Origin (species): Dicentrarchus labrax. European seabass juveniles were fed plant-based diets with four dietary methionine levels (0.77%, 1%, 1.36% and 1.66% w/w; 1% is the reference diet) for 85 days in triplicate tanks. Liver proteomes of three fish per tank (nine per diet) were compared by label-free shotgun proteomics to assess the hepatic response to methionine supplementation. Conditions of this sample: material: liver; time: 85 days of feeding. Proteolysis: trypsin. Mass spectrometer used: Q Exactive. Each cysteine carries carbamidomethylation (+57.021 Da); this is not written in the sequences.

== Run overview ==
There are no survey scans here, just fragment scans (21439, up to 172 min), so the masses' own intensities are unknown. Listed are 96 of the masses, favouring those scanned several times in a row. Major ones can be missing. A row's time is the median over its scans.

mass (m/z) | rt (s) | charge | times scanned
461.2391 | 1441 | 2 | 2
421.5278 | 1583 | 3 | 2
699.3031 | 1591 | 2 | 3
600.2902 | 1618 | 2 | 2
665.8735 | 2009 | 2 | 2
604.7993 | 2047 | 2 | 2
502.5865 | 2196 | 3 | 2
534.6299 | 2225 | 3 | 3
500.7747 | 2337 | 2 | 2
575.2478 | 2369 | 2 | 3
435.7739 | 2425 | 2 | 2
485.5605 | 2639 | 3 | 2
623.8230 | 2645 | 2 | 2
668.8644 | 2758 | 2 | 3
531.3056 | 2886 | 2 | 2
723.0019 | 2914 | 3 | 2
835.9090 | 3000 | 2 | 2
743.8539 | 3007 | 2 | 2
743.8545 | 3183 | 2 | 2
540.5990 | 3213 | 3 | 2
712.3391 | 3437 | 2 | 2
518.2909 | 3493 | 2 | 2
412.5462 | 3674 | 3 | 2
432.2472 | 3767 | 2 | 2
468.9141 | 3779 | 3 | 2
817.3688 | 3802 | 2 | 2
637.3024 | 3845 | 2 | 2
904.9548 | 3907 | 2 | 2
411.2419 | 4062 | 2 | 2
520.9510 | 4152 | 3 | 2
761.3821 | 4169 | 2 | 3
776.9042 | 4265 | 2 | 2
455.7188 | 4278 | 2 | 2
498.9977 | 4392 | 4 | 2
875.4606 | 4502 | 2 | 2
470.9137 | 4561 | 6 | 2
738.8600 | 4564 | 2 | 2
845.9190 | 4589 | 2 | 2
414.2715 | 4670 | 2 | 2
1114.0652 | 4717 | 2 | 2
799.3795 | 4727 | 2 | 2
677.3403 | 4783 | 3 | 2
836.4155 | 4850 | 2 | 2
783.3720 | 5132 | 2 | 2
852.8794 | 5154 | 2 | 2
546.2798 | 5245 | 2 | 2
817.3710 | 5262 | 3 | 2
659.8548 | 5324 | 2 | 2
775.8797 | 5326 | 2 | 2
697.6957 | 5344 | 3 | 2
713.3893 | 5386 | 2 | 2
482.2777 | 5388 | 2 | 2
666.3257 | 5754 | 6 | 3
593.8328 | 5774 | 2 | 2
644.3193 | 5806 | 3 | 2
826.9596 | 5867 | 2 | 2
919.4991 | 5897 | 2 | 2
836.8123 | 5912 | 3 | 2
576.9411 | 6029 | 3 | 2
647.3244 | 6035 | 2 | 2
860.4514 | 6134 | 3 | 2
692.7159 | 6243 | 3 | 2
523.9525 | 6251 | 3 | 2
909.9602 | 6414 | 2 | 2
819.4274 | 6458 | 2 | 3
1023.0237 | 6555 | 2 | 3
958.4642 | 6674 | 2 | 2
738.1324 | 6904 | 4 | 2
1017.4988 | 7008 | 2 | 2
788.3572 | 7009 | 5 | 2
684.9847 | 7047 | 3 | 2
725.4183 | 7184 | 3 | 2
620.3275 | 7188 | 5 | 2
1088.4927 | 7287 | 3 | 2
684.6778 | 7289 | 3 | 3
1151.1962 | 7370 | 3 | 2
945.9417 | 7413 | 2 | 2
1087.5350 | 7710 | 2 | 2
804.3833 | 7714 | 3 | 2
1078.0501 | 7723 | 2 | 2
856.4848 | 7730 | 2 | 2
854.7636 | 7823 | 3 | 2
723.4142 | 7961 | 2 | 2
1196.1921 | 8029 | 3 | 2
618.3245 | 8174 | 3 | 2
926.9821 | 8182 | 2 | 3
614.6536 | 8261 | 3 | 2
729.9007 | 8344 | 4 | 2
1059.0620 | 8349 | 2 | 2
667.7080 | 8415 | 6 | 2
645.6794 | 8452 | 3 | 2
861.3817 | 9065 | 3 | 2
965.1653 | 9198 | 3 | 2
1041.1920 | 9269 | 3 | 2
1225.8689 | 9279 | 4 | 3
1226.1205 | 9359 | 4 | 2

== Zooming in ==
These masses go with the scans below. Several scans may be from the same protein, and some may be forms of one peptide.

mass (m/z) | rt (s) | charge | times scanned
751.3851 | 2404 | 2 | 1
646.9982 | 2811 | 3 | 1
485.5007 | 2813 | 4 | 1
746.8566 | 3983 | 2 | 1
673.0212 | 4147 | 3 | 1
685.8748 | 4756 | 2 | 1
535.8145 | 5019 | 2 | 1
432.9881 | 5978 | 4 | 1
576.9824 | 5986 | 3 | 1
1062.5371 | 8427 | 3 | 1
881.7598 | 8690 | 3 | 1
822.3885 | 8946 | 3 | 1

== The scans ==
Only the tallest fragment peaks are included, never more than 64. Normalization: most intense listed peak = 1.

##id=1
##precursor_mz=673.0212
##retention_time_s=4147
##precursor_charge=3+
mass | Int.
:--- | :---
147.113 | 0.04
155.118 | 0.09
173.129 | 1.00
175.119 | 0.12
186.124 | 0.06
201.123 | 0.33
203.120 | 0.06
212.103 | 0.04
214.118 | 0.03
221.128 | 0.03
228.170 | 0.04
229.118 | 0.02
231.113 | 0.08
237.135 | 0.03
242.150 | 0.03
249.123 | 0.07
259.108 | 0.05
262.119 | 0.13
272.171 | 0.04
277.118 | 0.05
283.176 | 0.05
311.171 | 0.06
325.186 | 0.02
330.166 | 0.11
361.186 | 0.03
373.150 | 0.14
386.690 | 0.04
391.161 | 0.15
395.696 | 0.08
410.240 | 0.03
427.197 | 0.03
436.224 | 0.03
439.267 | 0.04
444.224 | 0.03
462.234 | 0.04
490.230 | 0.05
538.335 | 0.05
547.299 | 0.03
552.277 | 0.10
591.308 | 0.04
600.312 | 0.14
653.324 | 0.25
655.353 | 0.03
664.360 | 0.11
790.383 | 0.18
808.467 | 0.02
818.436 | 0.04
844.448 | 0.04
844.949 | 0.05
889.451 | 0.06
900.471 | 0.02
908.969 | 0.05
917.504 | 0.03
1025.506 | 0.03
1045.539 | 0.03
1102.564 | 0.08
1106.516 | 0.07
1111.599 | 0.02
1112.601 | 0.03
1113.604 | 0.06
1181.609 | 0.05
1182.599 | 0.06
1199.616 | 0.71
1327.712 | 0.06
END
Proposed peptide: TVEFNVKPGGVVHTFTER, probability 99%
Explained peaks:
175.119	y1 +R
552.277	y4 +FTE
653.324	y5 +T
790.383	y6 +H
395.696	y6^2
889.451	y7 +V
1045.539	y9 +GV
1102.564	y10 +G
1199.616	y11 +P
600.312	y11^2
1327.712	y12 +K
664.360	y12^2
844.448	y15^2 +FNV
908.969	y16^2 +E
201.123	b2 +TV
330.166	b3 +E
818.436	b7
386.690	y6-18^2
436.224	y7-18^2
1181.609	y11-18
1182.599	y11-17
591.308	y11-18^2
655.353	y12-18^2
173.129	a2
186.124	internal NV-28
212.103	internal PGG
214.118	internal NV
221.128	internal TF-28
228.170	internal VK
229.118	internal VE
231.113	internal TF-18
237.135	internal VH
249.123	internal TF
259.108	internal EF-18
262.119	internal FN
277.118	internal EF
283.176	internal KPG
311.171	internal PGGV
361.186	internal FNV
373.150	internal EFN-18
391.161	internal EFN
410.240	internal PGGVV
439.267	internal NVKP
490.230	internal VEFN
547.299	internal PGGVVH
844.949	y15^2+i

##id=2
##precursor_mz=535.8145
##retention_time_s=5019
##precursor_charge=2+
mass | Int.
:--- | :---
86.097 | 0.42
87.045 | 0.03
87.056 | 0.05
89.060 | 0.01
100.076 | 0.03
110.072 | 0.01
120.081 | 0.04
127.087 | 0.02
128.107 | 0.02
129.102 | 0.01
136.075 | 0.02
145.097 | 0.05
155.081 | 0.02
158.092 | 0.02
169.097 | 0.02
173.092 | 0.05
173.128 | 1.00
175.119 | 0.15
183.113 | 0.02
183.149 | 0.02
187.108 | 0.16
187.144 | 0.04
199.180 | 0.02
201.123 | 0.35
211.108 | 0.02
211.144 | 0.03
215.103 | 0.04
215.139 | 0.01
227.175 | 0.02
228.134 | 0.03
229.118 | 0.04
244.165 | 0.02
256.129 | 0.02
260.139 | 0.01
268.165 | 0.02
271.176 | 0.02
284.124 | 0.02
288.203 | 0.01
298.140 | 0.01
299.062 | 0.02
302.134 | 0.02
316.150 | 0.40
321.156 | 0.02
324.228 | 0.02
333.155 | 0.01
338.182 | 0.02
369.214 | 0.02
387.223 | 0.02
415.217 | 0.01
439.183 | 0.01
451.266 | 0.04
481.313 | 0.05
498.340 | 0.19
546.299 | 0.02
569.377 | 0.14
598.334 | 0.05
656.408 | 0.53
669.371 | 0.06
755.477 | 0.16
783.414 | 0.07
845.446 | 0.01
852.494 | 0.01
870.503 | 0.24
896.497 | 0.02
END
Proposed peptide: SLDVSAPLLR, probability 99%
Explained peaks:
175.119	y1 +R
288.203	y2 +L
498.340	y4 +PL
569.377	y5 +A
656.408	y6 +S
755.477	y7 +V
870.503	y8 +D
201.123	b2 +SL
316.150	b3 +D
415.217	b4 +V
158.092	y1-17
271.176	y2-17
481.313	y4-17
852.494	y8-18
183.113	b2-18
298.140	b3-18
173.128	a2
387.223	a4
169.097	internal AP
183.149	internal PL-28
187.108	internal VS
199.180	internal LL-28
211.144	internal PL
215.103	internal DV
227.175	internal LL
229.118	internal LD
256.129	internal SAP
284.124	internal DVS-18
302.134	internal DVS
324.228	internal PLL
369.214	internal SAPL
86.097	immonium L/I

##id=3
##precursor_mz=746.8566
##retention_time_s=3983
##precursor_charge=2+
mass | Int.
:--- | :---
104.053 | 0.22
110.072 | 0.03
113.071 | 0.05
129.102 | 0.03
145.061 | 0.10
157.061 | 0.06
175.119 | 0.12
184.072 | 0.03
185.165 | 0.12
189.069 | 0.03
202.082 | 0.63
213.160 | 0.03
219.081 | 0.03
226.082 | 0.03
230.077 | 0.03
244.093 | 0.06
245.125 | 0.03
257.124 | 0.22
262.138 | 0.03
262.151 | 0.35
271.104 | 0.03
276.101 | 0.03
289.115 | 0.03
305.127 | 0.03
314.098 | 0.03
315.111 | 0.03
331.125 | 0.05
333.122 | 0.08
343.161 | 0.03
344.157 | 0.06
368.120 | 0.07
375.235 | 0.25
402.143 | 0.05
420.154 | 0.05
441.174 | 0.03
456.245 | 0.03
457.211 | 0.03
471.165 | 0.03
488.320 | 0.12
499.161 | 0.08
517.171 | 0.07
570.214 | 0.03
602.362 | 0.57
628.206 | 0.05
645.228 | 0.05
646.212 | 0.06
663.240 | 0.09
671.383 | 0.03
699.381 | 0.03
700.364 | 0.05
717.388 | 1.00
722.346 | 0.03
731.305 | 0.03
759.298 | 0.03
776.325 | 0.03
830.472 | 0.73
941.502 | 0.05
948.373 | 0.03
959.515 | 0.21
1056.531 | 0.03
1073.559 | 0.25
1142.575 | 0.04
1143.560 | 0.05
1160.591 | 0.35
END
Proposed peptide: unknown

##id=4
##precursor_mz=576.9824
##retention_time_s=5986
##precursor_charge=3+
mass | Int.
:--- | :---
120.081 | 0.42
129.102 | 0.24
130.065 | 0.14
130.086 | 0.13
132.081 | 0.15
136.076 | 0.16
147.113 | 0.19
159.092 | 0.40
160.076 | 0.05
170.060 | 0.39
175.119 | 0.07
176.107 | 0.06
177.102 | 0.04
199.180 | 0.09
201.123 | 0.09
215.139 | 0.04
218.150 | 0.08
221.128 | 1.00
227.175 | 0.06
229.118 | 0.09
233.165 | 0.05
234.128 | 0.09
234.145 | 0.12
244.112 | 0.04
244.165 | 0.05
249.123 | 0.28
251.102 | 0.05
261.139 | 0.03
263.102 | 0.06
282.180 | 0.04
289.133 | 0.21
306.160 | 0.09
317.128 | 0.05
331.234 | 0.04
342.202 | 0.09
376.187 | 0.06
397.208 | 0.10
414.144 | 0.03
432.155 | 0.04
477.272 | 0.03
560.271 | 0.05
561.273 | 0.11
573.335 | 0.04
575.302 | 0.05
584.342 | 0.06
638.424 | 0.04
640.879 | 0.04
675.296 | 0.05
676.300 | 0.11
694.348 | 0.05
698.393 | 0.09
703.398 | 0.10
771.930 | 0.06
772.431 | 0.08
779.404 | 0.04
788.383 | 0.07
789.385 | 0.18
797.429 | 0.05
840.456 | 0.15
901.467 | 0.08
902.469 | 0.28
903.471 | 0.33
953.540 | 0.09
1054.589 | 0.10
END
Proposed peptide: WFDLLTLHKEDLAK, probability 99%
Explained peaks:
147.113	y1 +K
218.150	y2 +A
331.234	y3 +L
575.302	y5 +ED
703.398	y6 +K
840.456	y7 +H
953.540	y8 +L
477.272	y8^2
1054.589	y9 +T
584.342	y10^2 +L
640.879	y11^2 +L
698.393	y12^2 +D
771.930	y13^2 +F
129.102	y1-18
130.086	y1-17
201.123	y2-17
306.160	a2
342.202	internal DLL
376.187	internal FDL
120.081	immonium F
159.092	immonium W
772.431	y13^2+i

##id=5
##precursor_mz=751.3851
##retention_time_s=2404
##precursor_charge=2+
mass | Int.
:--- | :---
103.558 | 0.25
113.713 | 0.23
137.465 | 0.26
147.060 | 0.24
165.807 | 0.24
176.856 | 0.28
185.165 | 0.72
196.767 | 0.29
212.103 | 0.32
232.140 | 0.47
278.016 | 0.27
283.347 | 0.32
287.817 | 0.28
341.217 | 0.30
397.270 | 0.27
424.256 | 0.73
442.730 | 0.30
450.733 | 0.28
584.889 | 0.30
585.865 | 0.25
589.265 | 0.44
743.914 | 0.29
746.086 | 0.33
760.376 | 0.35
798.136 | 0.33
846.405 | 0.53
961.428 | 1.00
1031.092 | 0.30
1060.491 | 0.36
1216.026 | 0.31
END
Proposed peptide: VIQTVDSAVQGGDGR, probability 90%
Explained peaks:
232.140	y2 +GR
589.265	y6
846.405	y9 +SAV
961.428	y10 +D
1060.491	y11 +V
341.217	b3 +VIQ
424.256	b4-18
185.165	a2

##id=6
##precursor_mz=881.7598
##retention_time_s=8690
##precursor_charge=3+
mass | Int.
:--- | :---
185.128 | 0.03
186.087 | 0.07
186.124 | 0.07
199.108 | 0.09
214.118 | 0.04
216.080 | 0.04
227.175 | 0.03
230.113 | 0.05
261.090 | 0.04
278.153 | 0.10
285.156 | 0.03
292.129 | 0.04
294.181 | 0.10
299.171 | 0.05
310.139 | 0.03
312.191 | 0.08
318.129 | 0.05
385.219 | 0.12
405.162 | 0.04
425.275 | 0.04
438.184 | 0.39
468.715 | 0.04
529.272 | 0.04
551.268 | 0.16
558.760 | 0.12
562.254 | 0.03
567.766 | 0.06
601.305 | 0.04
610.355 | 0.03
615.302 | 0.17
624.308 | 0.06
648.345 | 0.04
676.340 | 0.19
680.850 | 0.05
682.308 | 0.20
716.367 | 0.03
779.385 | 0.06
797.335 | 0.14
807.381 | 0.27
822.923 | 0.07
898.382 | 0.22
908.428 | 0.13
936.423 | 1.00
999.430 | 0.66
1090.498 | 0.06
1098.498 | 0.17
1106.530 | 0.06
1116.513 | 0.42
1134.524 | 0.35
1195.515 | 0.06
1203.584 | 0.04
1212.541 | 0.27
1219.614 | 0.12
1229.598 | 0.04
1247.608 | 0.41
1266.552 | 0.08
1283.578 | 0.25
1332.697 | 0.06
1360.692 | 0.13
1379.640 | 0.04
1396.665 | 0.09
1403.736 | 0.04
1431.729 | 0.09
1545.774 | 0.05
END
Proposed peptide: RLDGSFMEPTLLANVTTDMLCMK, probability 99%
Explained peaks:
278.153	y2 +MK
438.184	y3 +C
551.268	y4 +L
682.308	y5 +M
797.335	y6 +D
898.382	y7 +T
999.430	y8 +T
1098.498	y9 +V
1212.541	y10 +N
1283.578	y11 +A
1396.665	y12 +L
385.219	b3 +RLD
529.272	b5 +GS
676.340	b6 +F
807.381	b7 +M
936.423	b8 +E
468.715	b8^2
1134.524	b10 +PT
567.766	b10^2
1247.608	b11 +L
624.308	b11^2
1360.692	b12 +L
680.850	b12^2
1431.729	b13 +A
716.367	b13^2
1545.774	b14 +N
822.923	b15^2 +V
1195.515	y10-17
1266.552	y11-17
1379.640	y12-17
1116.513	b10-18
558.760	b10-18^2
1229.598	b11-18
615.302	b11-18^2
648.345	a6
779.385	a7
908.428	a8
1106.530	a10
1219.614	a11
1332.697	a12
1403.736	a13
185.128	internal LA
186.087	internal AN
186.124	internal NV-28
199.108	internal PT
214.118	internal NV
227.175	internal LL
261.090	internal ME
285.156	internal ANV
292.129	internal GSF
294.181	internal PTL-18
299.171	internal LAN
312.191	internal PTL
318.129	internal TTD
405.162	internal MLC
425.275	internal PTLL
610.355	internal PTLLAN

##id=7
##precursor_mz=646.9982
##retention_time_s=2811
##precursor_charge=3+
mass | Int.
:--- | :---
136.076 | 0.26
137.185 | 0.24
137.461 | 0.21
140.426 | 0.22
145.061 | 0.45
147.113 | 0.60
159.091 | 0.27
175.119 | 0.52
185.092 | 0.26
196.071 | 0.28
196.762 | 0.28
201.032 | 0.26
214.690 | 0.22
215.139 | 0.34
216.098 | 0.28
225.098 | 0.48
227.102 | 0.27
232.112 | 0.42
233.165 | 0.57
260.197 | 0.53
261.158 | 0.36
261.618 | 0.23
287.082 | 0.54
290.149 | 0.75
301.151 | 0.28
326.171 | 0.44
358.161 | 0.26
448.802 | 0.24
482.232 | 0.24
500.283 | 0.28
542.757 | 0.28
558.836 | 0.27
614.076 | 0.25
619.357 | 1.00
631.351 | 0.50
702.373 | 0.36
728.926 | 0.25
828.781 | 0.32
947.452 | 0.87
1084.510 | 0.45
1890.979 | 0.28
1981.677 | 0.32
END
Proposed peptide: HSASVIFLHGSGDTGQGLR, probability 90%
Explained peaks:
175.119	y1 +R
631.351	y6
947.452	y10
1084.510	y11 +H
542.757	y11^2
225.098	b2 +HS
482.232	b5 +ASV

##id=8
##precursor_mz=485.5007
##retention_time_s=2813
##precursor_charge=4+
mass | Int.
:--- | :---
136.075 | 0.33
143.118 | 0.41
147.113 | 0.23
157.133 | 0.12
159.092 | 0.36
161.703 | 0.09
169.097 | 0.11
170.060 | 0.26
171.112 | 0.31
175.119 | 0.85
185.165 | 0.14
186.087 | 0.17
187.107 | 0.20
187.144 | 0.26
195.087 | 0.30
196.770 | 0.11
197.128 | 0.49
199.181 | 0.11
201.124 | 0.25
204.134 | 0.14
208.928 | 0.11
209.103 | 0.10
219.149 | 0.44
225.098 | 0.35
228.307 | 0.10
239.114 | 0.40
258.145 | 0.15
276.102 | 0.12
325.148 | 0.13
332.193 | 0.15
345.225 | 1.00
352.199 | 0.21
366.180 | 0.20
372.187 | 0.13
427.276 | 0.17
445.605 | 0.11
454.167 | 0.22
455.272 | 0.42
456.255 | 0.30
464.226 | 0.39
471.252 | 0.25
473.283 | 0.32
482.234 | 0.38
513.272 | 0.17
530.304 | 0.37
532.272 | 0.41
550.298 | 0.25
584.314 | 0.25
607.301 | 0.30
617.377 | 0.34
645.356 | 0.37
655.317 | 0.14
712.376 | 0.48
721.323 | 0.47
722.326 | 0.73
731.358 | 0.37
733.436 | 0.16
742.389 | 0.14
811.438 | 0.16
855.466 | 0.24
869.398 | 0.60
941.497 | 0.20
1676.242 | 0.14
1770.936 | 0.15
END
Same neutral mass as scan 7, in a different charge state and at about the same time. The peaks in common include that scan's b2, b5 and y1.
Proposed peptide: HSASVIFLHGSGDTGQGLR, probability 90%
Explained peaks:
175.119	y1 +R
345.225	y3 +GL
473.283	y4 +Q
530.304	y5 +G
225.098	b2 +HS
482.234	b5 +ASV
742.389	b7 +IF
855.466	b8 +L
455.272	y4-18
456.255	y4-17
513.272	y5-17
464.226	b5-18
258.145	internal ASV

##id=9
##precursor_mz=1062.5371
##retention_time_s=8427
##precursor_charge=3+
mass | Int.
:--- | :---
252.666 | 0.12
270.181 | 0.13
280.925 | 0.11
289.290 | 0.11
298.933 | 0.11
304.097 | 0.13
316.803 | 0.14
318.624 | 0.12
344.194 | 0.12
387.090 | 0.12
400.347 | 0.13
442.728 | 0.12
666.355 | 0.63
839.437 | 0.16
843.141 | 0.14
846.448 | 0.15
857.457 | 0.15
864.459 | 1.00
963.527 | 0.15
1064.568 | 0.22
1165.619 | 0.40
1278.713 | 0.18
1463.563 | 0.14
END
Proposed peptide: VGLLSMANAGPNTN(deam)GSQFFITTVPTPHLDGK, probability 70% or VGLLSMANAGPN(deam)TNGSQFFITTVPTPHLDGK, probability 15%
Explained peaks (best match):
666.355	y6
864.459	y8 +PT
963.527	y9 +V
1064.568	y10 +T
1165.619	y11 +T
1278.713	y12 +I
270.181	b3 +VGL
857.457	b9
846.448	y8-18
839.437	b9-18

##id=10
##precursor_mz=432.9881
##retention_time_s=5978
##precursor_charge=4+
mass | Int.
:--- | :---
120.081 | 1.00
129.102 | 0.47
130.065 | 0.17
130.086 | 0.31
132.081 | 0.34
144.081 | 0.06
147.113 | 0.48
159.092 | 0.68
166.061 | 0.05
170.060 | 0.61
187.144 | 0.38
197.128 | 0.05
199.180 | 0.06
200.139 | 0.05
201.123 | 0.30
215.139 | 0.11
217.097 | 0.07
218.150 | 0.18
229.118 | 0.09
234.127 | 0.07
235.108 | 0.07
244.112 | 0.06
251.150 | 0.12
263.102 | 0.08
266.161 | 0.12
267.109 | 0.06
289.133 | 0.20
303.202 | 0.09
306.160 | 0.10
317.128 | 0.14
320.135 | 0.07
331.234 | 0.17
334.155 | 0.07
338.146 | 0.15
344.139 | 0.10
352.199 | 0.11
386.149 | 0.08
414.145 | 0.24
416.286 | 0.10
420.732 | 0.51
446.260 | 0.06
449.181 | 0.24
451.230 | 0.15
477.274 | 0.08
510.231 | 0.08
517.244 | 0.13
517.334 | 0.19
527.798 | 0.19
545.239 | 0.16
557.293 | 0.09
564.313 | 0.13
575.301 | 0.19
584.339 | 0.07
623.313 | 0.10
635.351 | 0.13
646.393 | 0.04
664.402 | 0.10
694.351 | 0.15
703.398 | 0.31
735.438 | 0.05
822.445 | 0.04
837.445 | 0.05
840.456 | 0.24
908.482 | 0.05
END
Same neutral mass as scan 4, at another charge and at about the same time. Recurring here: scan 4's y1, y2, y3, y5, y6, y7, y8^2 and y10^2.
Proposed peptide: WFDLLTLHKEDLAK, probability 99%
Explained peaks:
147.113	y1 +K
218.150	y2 +A
331.234	y3 +L
446.260	y4 +D
575.301	y5 +E
703.398	y6 +K
352.199	y6^2
840.456	y7 +H
420.732	y7^2
477.274	y8^2 +L
527.798	y9^2 +T
584.339	y10^2 +L
334.155	b2 +WF
449.181	b3 +D
129.102	y1-18
130.086	y1-17
200.139	y2-18
201.123	y2-17
557.293	y5-18
822.445	y7-18
306.160	a2
187.144	internal LT-28
197.128	internal LT-18
215.139	internal LT
229.118	internal DL
235.108	internal FD-28
251.150	internal LH
263.102	internal FD
266.161	internal HK
510.231	internal HKED
120.081	immonium F
159.092	immonium W

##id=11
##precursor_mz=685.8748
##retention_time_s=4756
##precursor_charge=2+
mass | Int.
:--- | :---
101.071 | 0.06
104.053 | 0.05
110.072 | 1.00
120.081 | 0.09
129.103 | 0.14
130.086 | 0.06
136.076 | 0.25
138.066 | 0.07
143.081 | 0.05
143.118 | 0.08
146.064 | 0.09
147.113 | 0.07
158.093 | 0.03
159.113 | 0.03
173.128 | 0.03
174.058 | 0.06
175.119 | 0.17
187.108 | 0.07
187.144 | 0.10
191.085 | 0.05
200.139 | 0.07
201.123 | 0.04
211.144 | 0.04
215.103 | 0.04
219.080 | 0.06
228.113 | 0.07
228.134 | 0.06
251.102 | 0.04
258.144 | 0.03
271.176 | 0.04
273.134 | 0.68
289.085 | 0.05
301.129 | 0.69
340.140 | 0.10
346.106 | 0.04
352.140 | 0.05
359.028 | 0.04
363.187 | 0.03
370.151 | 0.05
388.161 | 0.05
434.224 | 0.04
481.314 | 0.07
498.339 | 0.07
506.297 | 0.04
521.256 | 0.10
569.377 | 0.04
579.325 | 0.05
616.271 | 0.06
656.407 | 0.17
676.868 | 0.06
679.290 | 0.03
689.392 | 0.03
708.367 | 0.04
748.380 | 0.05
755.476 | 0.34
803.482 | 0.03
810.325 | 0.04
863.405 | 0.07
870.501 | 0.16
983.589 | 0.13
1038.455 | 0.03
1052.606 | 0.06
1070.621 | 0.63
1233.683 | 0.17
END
Relative to scan 2, this peptide measures about 300.12 Da heavier. Shared peaks include scan 2's y1, y4, y5, y6, y7 and y8. Shifted by that mass: that scan's b3 to 616.271 (b5 here).
Proposed peptide: HYSLDVSAPLLR, probability 99%
Explained peaks:
175.119	y1 +R
498.339	y4 +PLL
569.377	y5 +A
656.407	y6 +S
755.476	y7 +V
870.501	y8 +D
983.589	y9 +L
1070.621	y10 +S
1233.683	y11 +Y
301.129	b2 +HY
388.161	b3 +S
616.271	b5 +LD
158.093	y1-17
271.176	y2-17
481.314	y4-17
1052.606	y10-18
370.151	b3-18
273.134	a2
676.868	precursor-18^2
159.113	internal VS-28
173.128	internal SL-28
187.108	internal VS
201.123	internal SL
211.144	internal PL
215.103	internal DV
251.102	internal YS
258.144	internal VSA
110.072	immonium H
136.076	immonium Y

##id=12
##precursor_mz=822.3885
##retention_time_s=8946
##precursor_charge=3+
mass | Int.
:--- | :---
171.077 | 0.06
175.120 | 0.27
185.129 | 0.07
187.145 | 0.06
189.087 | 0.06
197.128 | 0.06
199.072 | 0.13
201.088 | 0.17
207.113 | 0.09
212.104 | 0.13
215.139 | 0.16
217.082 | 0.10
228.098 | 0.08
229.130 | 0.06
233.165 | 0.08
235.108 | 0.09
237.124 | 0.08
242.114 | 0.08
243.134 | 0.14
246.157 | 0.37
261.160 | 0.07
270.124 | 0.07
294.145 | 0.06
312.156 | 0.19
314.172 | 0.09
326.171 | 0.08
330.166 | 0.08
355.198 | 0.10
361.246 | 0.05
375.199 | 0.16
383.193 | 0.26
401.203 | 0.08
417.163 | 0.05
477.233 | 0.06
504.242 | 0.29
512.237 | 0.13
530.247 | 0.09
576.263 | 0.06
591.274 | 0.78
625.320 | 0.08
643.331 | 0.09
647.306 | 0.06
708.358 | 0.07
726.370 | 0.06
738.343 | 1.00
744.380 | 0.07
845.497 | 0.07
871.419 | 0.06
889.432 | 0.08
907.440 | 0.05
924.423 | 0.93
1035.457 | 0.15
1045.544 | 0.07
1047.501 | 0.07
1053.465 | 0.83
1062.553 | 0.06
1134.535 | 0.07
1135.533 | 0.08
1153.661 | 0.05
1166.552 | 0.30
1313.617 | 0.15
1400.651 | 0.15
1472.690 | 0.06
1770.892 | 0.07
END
Proposed peptide: ESLAEITYSASFLEWFSEEAR, probability 99%
Explained peaks:
175.120	y1 +R
246.157	y2 +A
375.199	y3 +E
504.242	y4 +E
591.274	y5 +S
738.343	y6 +F
924.423	y7 +W
1053.465	y8 +E
1166.552	y9 +L
1313.617	y10 +F
1400.651	y11 +S
217.082	b2 +ES
330.166	b3 +L
401.203	b4 +A
530.247	b5 +E
643.331	b6 +I
744.380	b7 +T
907.440	b8 +Y
229.130	y2-17
1035.457	y8-18
199.072	b2-18
312.156	b3-18
383.193	b4-18
512.237	b5-18
625.320	b6-18
726.370	b7-18
889.432	b8-18
1047.501	b10-18
1134.535	b11-18
189.087	a2
185.129	internal LA
187.145	internal IT-28
197.128	internal IT-18
201.088	internal AE
207.113	internal SF-28
215.139	internal IT
233.165	internal FL-28
235.108	internal SF
243.134	internal EI
261.160	internal FL
314.172	internal LAE
417.163	internal SEEA
477.233	internal SFLE
1135.533	b11-18+i

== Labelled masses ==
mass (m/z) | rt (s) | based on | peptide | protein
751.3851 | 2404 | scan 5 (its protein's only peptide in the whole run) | VIQTVDSAVQGGDGR | foxk1 (rests on one peptide)
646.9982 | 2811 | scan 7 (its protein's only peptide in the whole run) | HSASVIFLHGSGDTGQGLR | lyplal1 (rests on one peptide)
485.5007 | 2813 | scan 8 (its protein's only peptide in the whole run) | HSASVIFLHGSGDTGQGLR | lyplal1 (rests on one peptide)
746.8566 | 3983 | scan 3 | unknown | -
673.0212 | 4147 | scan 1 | TVEFNVKPGGVVHTFTER | mydgf
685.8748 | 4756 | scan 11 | HYSLDVSAPLLR | Succinate-semialdehyde dehydrogenase (A0A8P4G5P1)
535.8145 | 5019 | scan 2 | SLDVSAPLLR | Succinate-semialdehyde dehydrogenase (A0A8P4G5P1)
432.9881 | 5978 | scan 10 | WFDLLTLHKEDLAK | Succinate-semialdehyde dehydrogenase (A0A8P4G5P1)
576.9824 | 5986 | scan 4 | WFDLLTLHKEDLAK | Succinate-semialdehyde dehydrogenase (A0A8P4G5P1)
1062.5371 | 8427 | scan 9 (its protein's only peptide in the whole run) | VGLLSMANAGPNTN(deam)GSQFFITTVPTPHLDGK (uncertain) | ppid, if the peptide is right (rests on one peptide)
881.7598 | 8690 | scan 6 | RLDGSFMEPTLLANVTTDMLCMK | Succinate-semialdehyde dehydrogenase (A0A8P4G5P1)
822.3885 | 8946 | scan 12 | ESLAEITYSASFLEWFSEEAR | Succinate-semialdehyde dehydrogenase (A0A8P4G5P1)

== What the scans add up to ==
- Scans 2, 4, 6, 10, 11 and 12: 5 peptides of Succinate-semialdehyde dehydrogenase (A0A8P4G5P1). These scans cover residues 41-52, 119-132, 144-164 and 404-426 of its 527 residues.